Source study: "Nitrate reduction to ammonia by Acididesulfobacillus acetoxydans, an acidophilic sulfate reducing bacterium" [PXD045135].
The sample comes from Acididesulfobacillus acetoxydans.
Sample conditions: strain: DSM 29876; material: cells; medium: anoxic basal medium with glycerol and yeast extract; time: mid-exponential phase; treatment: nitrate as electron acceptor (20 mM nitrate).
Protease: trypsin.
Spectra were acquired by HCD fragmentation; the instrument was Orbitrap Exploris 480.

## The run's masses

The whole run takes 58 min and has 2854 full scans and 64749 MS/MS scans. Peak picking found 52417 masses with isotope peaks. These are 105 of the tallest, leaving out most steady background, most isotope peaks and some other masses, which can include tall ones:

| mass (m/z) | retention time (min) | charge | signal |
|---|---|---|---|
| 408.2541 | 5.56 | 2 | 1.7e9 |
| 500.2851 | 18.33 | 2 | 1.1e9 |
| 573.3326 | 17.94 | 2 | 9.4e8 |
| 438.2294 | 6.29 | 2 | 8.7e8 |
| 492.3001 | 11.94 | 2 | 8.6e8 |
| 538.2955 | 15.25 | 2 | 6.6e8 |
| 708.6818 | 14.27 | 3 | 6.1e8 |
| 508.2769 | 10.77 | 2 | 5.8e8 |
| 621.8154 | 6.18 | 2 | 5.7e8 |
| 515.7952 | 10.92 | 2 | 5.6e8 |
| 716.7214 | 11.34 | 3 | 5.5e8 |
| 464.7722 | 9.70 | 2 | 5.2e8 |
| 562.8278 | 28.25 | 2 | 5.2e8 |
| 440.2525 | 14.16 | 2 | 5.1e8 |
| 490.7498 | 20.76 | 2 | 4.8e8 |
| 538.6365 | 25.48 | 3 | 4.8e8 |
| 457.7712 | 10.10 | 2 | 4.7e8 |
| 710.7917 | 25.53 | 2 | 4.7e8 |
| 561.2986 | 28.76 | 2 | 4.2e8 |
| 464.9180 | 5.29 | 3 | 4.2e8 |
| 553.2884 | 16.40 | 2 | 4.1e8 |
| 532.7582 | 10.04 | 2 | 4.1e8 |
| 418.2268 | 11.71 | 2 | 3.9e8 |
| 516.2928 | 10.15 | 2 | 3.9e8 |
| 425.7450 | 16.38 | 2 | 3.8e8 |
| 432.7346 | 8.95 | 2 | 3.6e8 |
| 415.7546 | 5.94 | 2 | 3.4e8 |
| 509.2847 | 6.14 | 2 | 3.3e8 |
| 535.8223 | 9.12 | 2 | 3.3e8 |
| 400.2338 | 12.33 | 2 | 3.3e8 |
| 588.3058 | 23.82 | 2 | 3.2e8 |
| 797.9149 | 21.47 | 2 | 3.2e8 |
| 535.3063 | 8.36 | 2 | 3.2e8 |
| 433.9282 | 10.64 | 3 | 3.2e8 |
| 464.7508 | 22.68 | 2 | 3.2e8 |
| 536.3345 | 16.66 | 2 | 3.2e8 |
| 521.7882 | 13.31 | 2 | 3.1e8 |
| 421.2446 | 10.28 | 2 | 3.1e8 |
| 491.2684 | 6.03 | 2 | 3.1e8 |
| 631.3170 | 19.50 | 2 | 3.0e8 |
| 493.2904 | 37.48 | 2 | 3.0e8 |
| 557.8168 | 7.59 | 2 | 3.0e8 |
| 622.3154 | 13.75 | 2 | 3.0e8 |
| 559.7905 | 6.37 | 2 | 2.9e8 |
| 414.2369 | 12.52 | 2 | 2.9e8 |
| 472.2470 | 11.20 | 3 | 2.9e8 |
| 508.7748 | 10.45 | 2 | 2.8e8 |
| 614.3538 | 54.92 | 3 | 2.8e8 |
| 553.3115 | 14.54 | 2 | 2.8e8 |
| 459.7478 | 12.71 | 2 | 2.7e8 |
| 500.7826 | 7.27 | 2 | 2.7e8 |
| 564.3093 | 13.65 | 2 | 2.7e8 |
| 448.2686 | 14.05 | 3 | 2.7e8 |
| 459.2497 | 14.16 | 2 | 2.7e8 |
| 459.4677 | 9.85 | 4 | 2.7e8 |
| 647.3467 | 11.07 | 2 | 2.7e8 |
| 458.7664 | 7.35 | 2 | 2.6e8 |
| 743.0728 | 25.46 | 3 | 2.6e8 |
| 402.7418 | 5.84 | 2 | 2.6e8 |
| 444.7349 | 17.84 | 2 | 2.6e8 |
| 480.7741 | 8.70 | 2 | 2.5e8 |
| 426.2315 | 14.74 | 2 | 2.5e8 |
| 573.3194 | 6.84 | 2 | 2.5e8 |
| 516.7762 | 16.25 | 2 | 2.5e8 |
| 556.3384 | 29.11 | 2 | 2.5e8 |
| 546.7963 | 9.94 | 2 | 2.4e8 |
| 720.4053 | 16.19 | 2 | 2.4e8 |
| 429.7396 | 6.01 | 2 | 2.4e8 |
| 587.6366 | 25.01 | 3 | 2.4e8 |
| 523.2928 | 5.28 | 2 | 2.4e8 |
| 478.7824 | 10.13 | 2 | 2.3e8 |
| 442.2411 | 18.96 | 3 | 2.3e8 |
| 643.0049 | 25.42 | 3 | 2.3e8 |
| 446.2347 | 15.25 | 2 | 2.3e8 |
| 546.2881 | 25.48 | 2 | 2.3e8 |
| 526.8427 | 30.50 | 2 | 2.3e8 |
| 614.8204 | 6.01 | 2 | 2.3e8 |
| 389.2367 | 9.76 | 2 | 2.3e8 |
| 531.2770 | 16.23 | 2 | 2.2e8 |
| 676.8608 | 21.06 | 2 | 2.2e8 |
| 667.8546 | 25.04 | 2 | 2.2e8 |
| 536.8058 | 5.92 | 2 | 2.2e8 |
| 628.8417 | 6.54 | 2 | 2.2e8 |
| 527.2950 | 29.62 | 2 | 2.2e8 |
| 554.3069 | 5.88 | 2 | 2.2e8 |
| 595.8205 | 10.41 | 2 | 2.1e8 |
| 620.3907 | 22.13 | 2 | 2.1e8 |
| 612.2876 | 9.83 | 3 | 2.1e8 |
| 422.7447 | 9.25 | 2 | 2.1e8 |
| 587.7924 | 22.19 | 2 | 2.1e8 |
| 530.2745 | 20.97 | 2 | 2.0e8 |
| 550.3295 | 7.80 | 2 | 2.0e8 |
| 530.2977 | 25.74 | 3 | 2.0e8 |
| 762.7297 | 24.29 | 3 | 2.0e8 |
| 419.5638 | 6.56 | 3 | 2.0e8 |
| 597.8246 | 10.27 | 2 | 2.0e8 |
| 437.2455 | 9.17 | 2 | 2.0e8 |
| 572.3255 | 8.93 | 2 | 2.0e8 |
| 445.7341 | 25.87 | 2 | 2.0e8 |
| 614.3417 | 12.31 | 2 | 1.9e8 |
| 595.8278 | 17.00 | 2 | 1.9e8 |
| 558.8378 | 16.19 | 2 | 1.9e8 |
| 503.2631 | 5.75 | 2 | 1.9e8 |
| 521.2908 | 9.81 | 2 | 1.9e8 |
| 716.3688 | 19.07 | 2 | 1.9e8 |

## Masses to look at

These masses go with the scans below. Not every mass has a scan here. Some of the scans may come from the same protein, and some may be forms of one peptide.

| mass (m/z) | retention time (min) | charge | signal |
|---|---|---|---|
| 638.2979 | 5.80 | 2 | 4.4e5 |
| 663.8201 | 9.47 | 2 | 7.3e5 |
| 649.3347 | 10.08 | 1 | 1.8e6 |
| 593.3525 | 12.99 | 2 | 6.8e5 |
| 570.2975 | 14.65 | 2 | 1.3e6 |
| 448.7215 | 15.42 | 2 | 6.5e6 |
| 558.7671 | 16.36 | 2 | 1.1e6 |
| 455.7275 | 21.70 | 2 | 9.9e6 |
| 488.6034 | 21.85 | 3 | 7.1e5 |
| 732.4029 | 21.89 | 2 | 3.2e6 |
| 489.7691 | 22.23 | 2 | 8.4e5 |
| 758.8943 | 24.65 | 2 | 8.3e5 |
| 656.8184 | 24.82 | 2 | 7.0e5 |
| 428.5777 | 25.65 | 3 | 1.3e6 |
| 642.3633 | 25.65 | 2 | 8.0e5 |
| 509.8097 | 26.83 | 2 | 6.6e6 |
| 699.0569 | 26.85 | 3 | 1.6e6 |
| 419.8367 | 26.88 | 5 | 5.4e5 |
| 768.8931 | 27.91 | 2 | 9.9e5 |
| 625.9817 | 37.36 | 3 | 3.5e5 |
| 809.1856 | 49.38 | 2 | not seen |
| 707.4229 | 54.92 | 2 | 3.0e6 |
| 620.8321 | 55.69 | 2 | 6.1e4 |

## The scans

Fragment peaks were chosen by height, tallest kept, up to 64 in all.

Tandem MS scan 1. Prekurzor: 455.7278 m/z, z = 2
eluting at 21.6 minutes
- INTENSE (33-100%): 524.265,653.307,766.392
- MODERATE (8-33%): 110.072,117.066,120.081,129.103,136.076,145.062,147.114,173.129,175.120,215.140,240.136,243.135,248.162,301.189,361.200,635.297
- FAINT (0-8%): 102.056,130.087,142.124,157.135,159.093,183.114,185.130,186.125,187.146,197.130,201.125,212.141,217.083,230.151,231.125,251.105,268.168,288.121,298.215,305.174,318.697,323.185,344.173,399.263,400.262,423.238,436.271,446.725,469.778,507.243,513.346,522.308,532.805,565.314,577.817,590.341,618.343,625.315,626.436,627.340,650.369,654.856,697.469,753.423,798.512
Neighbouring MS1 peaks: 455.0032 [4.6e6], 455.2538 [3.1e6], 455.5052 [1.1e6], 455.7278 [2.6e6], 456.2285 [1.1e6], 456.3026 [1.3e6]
Possible peptides:
* GSLEYWR [99%]
Annotated peaks:
653.307	y4
524.265	y3
766.392	y5
175.120	y1
240.136	b3-H2O
361.200	y2
635.297	y4-H2O
215.140	LE-CO internal
173.129	SL-CO internal
243.135	LE internal
145.062	b2
117.066	a2
136.076	imm Y
201.125	SL internal
344.173	y2-NH3
102.056	imm E
230.151	a3
159.093	imm W
183.114	SL-H2O internal
446.725	precursor-H2O++
507.243	y3-NH3
Likely interfering peptide: GKHIEVTDALKDYVTK (4+, m/z 455.00): y1 147.114, b2 186.125, y2 248.162, b3 323.185, b4 436.271, b5 565.314, y6 753.423

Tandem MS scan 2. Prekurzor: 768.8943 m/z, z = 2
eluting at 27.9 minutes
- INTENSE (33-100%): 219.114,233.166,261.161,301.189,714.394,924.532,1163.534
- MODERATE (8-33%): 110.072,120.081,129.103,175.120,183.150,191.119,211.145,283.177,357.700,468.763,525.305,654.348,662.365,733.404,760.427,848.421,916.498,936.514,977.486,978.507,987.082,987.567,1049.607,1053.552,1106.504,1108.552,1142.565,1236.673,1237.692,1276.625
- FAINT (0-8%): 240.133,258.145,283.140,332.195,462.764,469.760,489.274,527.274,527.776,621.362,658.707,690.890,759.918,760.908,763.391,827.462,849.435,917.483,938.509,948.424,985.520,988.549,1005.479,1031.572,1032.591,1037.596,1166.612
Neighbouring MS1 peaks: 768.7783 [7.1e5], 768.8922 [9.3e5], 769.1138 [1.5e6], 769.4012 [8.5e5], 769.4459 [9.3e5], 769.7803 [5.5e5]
Possible peptides:
* FLLGEEDAPQVYR [99%]
Annotated peaks:
1163.534	y10
233.166	a2
261.161	b2
733.404	y6
120.081	imm F
662.365	y5
1276.625	y11
848.421	y7
175.120	y1
1106.504	y9

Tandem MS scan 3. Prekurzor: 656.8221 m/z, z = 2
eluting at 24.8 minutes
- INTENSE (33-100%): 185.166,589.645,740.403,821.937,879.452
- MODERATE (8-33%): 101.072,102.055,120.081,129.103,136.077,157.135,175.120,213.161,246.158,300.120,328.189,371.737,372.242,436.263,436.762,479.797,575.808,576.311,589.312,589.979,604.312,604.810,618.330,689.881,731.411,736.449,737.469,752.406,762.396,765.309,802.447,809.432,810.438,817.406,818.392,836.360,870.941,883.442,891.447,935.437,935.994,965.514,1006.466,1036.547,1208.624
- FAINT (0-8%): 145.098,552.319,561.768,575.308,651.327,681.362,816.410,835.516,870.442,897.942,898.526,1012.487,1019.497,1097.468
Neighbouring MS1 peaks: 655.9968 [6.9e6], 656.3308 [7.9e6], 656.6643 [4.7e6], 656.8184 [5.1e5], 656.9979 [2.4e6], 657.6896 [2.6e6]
Possible peptides:
* TAQEMAEYLTR [90%]
Annotated peaks:
175.120	y1
136.077	imm Y
101.072	imm Q
883.442	y7
752.406	y6
102.055	imm E
1012.487	y8
681.362	y5
552.319	y4
561.768	y9-H2O++
145.098	a2
Likely interfering peptide: DRNYSEAVAYAIDKEAR (3+, m/z 657.66): y2 246.158, y5 618.330, y6 731.411, y7 802.447, b7 836.360, b8 935.437, y8 965.514, b9 1006.466, y9 1036.547

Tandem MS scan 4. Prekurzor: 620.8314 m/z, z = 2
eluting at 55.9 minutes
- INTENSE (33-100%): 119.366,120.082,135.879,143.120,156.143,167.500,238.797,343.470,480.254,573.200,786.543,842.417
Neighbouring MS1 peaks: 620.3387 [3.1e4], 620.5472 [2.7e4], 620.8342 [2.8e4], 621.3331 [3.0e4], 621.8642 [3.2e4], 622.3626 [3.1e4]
Possible peptides: unassigned

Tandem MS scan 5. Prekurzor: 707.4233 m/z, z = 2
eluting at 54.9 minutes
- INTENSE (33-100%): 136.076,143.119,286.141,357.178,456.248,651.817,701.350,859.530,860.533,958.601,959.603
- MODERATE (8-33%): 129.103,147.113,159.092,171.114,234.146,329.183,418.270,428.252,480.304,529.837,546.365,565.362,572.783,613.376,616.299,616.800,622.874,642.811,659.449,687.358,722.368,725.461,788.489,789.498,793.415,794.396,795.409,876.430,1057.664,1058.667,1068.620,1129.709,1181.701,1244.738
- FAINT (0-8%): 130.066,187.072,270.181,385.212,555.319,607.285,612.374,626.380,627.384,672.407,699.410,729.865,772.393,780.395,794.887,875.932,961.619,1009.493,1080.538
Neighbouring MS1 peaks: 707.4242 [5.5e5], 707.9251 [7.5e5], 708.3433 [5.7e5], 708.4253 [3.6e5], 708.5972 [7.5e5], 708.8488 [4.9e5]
Possible peptides: no peptide assigned

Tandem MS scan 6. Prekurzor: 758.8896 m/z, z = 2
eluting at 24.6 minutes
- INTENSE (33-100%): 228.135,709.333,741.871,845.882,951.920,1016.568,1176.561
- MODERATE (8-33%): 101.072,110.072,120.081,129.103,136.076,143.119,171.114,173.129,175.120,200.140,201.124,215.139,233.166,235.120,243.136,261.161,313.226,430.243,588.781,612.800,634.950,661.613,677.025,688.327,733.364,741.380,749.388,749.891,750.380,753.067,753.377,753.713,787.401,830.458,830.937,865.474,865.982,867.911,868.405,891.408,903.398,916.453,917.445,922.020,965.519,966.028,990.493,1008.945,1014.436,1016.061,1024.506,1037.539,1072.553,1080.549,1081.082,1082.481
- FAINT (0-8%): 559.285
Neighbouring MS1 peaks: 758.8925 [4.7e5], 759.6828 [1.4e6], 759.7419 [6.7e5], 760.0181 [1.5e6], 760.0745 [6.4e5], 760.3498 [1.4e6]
Possible peptides:
* AVGLPYEVEEPGTR [99%]
Annotated peaks:
1176.561	y10
228.135	b3
588.781	y10++
175.120	y1
749.891	precursor-H2O++
143.119	a2
916.453	y8
787.401	y7
136.076	imm Y
430.243	y4
171.114	b2
750.380	precursor-NH3++
688.327	y6
200.140	a3
559.285	y5

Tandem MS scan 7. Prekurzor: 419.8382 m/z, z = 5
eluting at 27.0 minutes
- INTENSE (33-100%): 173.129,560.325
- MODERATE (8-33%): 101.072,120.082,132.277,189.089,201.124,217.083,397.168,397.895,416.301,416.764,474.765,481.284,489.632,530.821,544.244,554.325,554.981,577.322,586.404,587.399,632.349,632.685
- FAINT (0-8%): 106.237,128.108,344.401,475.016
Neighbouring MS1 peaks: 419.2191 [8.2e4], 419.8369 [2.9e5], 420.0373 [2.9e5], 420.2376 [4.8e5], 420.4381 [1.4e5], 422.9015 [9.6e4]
Possible peptides:
* TVSEPDRHLVEFAGLLRR [90%]
Annotated peaks:
560.325	y14+++
173.129	a2
481.284	y8++
632.685	y16+++ isotope
120.082	imm F
416.764	y7++
189.089	SE-CO internal
530.821	y9++
632.349	y16+++
489.632	y12+++
201.124	b2
217.083	SE internal

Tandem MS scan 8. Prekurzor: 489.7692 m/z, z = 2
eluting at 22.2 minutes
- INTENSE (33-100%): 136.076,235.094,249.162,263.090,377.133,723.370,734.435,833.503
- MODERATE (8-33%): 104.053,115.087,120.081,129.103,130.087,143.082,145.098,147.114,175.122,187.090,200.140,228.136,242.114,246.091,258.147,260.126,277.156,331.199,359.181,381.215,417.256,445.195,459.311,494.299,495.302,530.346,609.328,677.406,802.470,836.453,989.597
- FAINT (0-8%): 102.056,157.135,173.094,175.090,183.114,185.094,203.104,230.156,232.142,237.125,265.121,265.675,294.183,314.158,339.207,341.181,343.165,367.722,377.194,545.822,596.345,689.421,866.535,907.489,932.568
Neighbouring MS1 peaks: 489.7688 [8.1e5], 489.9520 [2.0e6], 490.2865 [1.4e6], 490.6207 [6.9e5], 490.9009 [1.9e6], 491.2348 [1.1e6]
Possible peptides:
* AALNDISFK [99%]
Annotated peaks:
723.370	y6
129.103	y1-H2O
115.087	a2
836.453	y7
120.081	imm F
381.215	y3
143.082	b2
609.328	y5
147.114	y1
494.299	y4
277.156	y2-NH3
130.087	y1-NH3
294.183	y2
907.489	y8

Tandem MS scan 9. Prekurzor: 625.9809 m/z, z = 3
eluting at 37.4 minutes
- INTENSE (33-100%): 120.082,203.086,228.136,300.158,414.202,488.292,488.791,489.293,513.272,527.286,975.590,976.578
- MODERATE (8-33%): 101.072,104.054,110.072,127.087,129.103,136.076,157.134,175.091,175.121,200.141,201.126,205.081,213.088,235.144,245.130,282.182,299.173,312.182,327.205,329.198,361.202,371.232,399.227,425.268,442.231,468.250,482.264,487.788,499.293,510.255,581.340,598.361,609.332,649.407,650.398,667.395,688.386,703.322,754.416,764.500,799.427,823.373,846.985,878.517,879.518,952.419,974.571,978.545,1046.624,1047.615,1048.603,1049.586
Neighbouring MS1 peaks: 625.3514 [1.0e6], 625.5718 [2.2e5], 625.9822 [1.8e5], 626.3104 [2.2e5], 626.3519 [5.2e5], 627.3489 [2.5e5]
Possible peptides: no peptide assigned

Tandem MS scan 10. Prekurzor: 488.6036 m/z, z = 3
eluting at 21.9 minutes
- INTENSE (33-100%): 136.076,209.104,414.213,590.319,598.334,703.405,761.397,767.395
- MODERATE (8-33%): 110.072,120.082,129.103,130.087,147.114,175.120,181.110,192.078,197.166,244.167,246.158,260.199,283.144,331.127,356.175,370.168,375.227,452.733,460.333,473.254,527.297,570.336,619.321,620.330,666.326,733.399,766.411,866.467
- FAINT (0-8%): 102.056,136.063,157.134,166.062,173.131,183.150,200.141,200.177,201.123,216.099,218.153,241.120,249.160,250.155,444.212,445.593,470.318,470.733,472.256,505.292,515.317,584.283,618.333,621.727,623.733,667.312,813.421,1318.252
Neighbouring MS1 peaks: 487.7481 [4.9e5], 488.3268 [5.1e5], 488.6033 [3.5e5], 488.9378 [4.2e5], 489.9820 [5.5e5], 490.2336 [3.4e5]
Possible peptides:
* RQELAYLSQDLK [99%]
Annotated peaks:
136.076	imm Y
598.334	b5
590.319	y5
761.397	b6
414.213	b3
703.405	y6
129.103	y1-H2O
527.297	b4
570.336	a5
733.399	a6
331.127	SQD internal
260.199	y2
866.467	y7
147.114	y1
130.087	y1-NH3
375.227	y3
472.256	b8-H2O++
102.056	imm E
444.212	LSQD internal
201.123	LS internal
216.099	SQ internal
173.131	LS-CO internal

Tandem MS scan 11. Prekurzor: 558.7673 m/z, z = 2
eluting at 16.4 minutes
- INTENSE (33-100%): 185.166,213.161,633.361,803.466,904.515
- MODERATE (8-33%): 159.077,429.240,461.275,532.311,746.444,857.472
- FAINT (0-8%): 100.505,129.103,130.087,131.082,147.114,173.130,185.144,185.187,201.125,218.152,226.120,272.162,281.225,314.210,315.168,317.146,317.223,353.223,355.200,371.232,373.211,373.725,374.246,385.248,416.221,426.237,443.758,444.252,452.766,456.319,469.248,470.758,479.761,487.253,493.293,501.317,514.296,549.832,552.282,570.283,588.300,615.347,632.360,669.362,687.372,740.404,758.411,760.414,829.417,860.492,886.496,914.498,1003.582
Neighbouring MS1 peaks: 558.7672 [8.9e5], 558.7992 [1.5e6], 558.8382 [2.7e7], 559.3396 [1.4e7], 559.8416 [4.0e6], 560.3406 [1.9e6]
Possible peptides: not identified
Several fragments fit a peptide of similar m/z: LVTGLTASGVAK (2+, m/z 558.84): y1 147.114, b2 213.161, y2 218.152, b3 314.210, y5 461.275, y6 532.311, y7 633.361, y8 746.444, y9 803.466, y10 904.515, y11 1003.582

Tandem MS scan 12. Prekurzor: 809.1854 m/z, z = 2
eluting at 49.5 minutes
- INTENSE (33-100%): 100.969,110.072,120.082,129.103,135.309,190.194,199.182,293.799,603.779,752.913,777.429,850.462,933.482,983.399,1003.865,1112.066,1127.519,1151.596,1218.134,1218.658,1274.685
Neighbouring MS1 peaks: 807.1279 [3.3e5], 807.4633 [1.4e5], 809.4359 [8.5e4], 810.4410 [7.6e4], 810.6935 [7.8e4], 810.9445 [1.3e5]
Possible peptides: unidentified

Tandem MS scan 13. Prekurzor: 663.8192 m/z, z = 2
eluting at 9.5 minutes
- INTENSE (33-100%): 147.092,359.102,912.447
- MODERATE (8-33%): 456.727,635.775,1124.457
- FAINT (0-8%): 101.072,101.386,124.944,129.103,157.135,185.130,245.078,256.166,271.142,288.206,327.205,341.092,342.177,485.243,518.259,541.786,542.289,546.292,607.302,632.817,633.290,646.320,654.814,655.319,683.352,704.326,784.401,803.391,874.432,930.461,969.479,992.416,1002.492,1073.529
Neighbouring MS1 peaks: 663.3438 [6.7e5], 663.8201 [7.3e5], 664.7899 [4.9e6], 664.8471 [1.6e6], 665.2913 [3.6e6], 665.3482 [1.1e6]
Possible peptides:
* EDIGQTHEELR [99%]
Annotated peaks:
912.447	y7
456.727	y7++
969.479	y8
784.401	y6
655.319	precursor-H2O++ isotope
654.814	precursor-H2O++
245.078	b2
485.243	y8++
683.352	y5
542.289	y9++ isotope
541.786	y9++
546.292	y4
288.206	y2
342.177	y5++
101.072	imm Q

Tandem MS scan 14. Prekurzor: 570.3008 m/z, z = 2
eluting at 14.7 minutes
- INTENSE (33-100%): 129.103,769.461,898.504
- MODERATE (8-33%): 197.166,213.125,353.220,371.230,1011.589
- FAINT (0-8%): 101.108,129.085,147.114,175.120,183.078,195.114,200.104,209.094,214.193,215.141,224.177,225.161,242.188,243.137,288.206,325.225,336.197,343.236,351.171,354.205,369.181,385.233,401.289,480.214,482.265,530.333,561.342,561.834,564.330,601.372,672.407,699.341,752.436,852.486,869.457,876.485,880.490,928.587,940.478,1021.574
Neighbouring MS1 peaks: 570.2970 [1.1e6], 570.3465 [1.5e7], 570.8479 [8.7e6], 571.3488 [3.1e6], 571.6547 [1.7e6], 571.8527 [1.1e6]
Possible peptides:
* AQAAVM[Oxidation]ELYK [90%]
Annotated peaks:
129.103	y1-H2O
101.108	imm K
200.104	b2
940.478	y8
876.485	y8-CH4SO
869.457	y7
183.078	b2-NH3
147.114	y1
699.341	y5
Likely interfering peptide: KIEPAAEIIR (2+, m/z 570.34): y1 175.120, b2 242.188, y2 288.206, b3 371.230, y3 401.289, y4 530.333, y5 601.372, y6 672.407, y7 769.461, b8 852.486, y8 898.504, y9 1011.589

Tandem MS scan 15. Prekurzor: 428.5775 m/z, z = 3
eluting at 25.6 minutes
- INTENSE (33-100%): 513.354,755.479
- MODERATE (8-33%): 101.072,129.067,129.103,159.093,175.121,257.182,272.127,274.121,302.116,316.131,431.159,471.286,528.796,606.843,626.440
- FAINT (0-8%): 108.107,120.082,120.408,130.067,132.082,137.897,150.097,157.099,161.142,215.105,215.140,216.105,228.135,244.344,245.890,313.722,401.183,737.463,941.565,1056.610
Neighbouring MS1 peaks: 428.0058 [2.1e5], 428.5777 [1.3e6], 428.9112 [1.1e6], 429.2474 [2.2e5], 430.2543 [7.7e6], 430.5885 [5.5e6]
Possible peptides:
* AGVDWEIPLKR [99%]
Annotated peaks:
513.354	y4
755.479	y6
626.440	y5
129.103	GV-CO internal
302.116	DW internal
274.121	DW-CO internal
431.159	DWE internal
528.796	y8++
159.093	imm W
175.121	y1
129.067	b2
471.286	y7++
316.131	WE internal
606.843	y10++
257.182	y4++
272.127	GVD internal
101.072	a2
941.565	y7
157.099	GV internal
1056.610	y8
313.722	y5++
737.463	y6-H2O
215.105	VD internal
228.135	b3
401.183	VDW internal

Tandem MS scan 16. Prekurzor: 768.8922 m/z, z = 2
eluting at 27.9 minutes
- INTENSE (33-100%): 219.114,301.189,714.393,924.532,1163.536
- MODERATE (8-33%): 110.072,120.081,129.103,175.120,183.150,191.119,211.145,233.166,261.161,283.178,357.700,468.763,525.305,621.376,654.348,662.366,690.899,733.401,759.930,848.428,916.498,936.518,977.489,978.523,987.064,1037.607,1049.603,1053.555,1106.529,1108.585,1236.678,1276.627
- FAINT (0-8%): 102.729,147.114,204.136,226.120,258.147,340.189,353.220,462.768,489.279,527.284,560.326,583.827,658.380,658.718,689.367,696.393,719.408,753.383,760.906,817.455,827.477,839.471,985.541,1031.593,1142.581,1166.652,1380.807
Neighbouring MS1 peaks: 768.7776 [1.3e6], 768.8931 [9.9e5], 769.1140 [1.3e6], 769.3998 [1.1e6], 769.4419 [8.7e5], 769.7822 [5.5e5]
Same precursor as scan 2 and at about the same time. Recurring here: that scan's b2, y1, y5, y6, y7, y10 and y11.
Possible peptides:
* FLLGEEDAPQVYR [99%]
Annotated peaks:
1163.536	y10
261.161	b2
233.166	a2
662.366	y5
1276.627	y11
733.401	y6
120.081	imm F
848.428	y7
175.120	y1
Likely interfering peptide: FALPLEKDAPGKIPLPQGVSAR (3+, m/z 768.78): b2 219.114, y5 489.279, y7 714.393, y8 827.477, y9 924.532, b9 985.541

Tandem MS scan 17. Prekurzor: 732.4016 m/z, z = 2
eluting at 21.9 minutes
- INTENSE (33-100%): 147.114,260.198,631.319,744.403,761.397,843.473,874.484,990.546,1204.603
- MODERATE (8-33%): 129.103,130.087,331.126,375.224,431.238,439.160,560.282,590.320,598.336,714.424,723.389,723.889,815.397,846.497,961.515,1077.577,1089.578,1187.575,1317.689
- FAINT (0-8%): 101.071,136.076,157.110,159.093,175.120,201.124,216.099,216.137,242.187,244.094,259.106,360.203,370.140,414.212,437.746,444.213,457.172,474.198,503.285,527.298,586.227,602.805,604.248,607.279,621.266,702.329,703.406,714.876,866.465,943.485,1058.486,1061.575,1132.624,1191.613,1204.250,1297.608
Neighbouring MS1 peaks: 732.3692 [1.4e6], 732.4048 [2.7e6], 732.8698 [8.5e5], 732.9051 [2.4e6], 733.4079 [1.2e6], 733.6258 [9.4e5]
The same neutral mass as scan 10, in a different charge state and at about the same time. The peaks in common include that scan's b5, b6, y1, y2, y3, y5, y6 and y7.
Possible peptides:
* RQELAYLSQDLK [99%]
Annotated peaks:
1204.603	b10
260.198	y2
874.484	b7
761.397	b6
147.114	y1
129.103	y1-H2O
723.889	precursor-NH3++
1317.689	b11
590.320	y5
130.087	y1-NH3
961.515	b8
598.336	b5
1089.578	b9
723.389	precursor-H2O++
331.126	SQD internal
375.224	y3
1187.575	b10-NH3
437.746	b7++
414.212	b3
244.094	QD internal
444.213	LSQD internal
602.805	b10++
703.406	y6
136.076	imm Y
527.298	b4
1061.575	a9
503.285	y4
101.071	imm Q
242.187	y2-H2O
866.465	y7
201.124	LS internal
Likely interfering peptide: AGSGNSFVLAEAGAGR (2+, m/z 732.37): y1 175.120, b3 216.099, y4 360.203, y5 431.238, b6 474.198, y6 560.282, b7 621.266, y7 631.319, y8 744.403, y9 843.473, y10 990.546, y11 1077.577, y12 1191.613

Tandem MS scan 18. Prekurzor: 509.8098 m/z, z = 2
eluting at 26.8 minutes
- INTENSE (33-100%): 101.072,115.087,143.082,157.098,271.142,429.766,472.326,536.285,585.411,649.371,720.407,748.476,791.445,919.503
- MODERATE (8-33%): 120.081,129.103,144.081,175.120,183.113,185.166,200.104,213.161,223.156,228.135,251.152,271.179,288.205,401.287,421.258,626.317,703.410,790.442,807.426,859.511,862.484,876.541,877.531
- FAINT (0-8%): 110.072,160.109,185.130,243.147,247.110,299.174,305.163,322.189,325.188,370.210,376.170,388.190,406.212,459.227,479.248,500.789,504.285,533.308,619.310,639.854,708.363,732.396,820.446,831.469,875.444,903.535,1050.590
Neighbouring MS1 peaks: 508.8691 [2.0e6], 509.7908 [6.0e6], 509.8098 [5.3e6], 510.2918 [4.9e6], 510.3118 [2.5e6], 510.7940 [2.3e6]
Possible peptides:
* AAQYLALIR [99%]
Annotated peaks:
748.476	y6
585.411	y5
472.326	y4
101.072	imm Q
143.082	b2
115.087	a2
271.142	b3
876.541	y7
175.120	y1
401.287	y3
859.511	y7-NH3
271.179	y2-NH3
288.205	y2
243.147	a3
Likely interfering peptide: VGAAALDVFR (2+, m/z 509.79): b2 157.098, b3 228.135, b4 299.174, y2 322.189, b5 370.210, y3 421.258, y4 536.285, y5 649.371, y6 720.407, y7 791.445, y8 862.484, y9 919.503

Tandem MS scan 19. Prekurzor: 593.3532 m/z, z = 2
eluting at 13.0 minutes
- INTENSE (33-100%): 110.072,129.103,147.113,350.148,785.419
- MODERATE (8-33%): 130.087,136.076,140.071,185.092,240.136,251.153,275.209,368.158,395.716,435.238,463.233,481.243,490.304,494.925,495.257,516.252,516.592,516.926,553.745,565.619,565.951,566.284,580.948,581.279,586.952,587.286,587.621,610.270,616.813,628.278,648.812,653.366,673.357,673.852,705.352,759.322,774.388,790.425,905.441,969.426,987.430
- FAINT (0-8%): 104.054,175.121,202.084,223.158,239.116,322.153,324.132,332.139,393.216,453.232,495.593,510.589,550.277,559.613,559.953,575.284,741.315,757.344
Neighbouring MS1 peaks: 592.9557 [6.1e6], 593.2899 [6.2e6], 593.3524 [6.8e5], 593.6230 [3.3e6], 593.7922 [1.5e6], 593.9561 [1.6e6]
Possible peptides: no confident match
Several fragments fit a peptide of similar m/z: ETHLM[Oxidation]MLDHYSQKK (3+, m/z 592.96): y1 147.113, y2 275.209, b3 368.158, b4 481.243, b5 628.278, y5 653.366, b6 759.322, y6 790.425, b8 987.430

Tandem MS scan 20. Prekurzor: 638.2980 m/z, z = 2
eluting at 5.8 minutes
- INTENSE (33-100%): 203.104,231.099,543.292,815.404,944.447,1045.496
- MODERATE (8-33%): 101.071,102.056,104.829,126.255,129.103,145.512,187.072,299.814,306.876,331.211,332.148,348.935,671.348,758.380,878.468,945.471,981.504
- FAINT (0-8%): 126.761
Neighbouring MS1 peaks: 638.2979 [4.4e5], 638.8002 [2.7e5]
Possible peptides:
* TETEGSQPDGVR [99%]
Annotated peaks:
543.292	y5
815.404	y8
1045.496	y10
231.099	b2
203.104	a2
944.447	y9
331.211	y3
671.348	y6
332.148	b3
758.380	y7
102.056	imm E
101.071	imm Q
187.072	EG internal

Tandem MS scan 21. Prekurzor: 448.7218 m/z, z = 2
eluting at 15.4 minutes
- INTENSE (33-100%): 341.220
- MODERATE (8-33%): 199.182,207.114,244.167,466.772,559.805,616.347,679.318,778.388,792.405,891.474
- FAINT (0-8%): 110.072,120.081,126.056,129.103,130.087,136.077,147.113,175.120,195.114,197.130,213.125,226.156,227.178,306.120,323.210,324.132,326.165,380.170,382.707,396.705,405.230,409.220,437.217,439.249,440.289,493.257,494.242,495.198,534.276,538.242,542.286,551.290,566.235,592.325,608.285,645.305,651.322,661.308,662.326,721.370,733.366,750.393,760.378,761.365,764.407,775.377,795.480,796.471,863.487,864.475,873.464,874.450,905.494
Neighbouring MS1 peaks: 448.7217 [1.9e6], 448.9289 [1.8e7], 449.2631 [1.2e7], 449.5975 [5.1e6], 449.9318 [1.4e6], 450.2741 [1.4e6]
Possible peptides:
* SFQEMVR [90%]
Annotated peaks:
207.114	a2
662.326	y5
534.276	y4
120.081	imm F
175.120	y1
645.305	y5-NH3
405.230	y3

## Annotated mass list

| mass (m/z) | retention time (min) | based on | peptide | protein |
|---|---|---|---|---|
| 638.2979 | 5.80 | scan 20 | TETEGSQPDGVR | Uncharacterized protein (A0A8S0Y073) |
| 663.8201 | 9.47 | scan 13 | EDIGQTHEELR | VWA containing CoxE protein (A0A8S0W9V6) |
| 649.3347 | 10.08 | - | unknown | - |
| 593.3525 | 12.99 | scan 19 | unknown | - |
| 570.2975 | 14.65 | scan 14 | AQAAVM[Oxidation]ELYK | Membrane insertase OXA1/ALB3/YidC (A0A8S0W6G3) |
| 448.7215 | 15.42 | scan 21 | SFQEMVR | VWA containing CoxE protein (A0A8S0W9V6) |
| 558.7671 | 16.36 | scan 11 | unknown | - |
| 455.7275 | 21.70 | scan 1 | GSLEYWR | VWA containing CoxE protein (A0A8S0W9V6) |
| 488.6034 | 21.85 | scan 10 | RQELAYLSQDLK | VWA containing CoxE protein (A0A8S0W9V6) |
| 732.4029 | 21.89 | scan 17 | RQELAYLSQDLK | VWA containing CoxE protein (A0A8S0W9V6) |
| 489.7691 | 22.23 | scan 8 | AALNDISFK | Pentapeptide repeat (A0A8S0WKW9) |
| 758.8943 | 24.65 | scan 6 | AVGLPYEVEEPGTR | Uncharacterized protein (A0A8S0Y073) |
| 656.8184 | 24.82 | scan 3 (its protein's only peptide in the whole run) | TAQEMAEYLTR | Protein-Npi-phosphohistidine-sugar phosphotransferase (A0A8S0WEG6) (rests on one peptide) |
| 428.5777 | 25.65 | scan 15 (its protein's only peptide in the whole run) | AGVDWEIPLKR | GrpB/Dephospho-CoA kinase (A0A8S0VVJ2) (rests on one peptide) |
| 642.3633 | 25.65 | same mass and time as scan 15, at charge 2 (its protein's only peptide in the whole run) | AGVDWEIPLKR | GrpB/Dephospho-CoA kinase (A0A8S0VVJ2) (rests on one peptide) |
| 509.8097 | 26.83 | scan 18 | AAQYLALIR | VWA containing CoxE protein (A0A8S0W9V6) |
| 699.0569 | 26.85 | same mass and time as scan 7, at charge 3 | TVSEPDRHLVEFAGLLRR | VWA containing CoxE protein (A0A8S0W9V6) |
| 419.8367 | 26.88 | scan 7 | TVSEPDRHLVEFAGLLRR | VWA containing CoxE protein (A0A8S0W9V6) |
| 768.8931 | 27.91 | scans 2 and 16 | FLLGEEDAPQVYR | Amylopullulanase (A0A8S0X6R7) |
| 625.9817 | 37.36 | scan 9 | unknown | - |
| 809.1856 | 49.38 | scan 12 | unknown | - |
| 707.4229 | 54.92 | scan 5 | unknown | - |
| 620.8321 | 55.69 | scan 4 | unknown | - |

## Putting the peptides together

- Scans 1, 7, 10, 13, 17, 18 and 21: 6 peptides of VWA containing CoxE protein (DEACI_0221, A0A8S0W9V6). These scans cover residues 3-20, 96-106, 164-170, 198-209, 330-336 and 387-395 of its 445 residues.
- Scans 6 and 20: 2 peptides of Uncharacterized protein (DEACI_0188, A0A8S0Y073). These scans cover residues 27-40 and 283-294 of its 318 residues.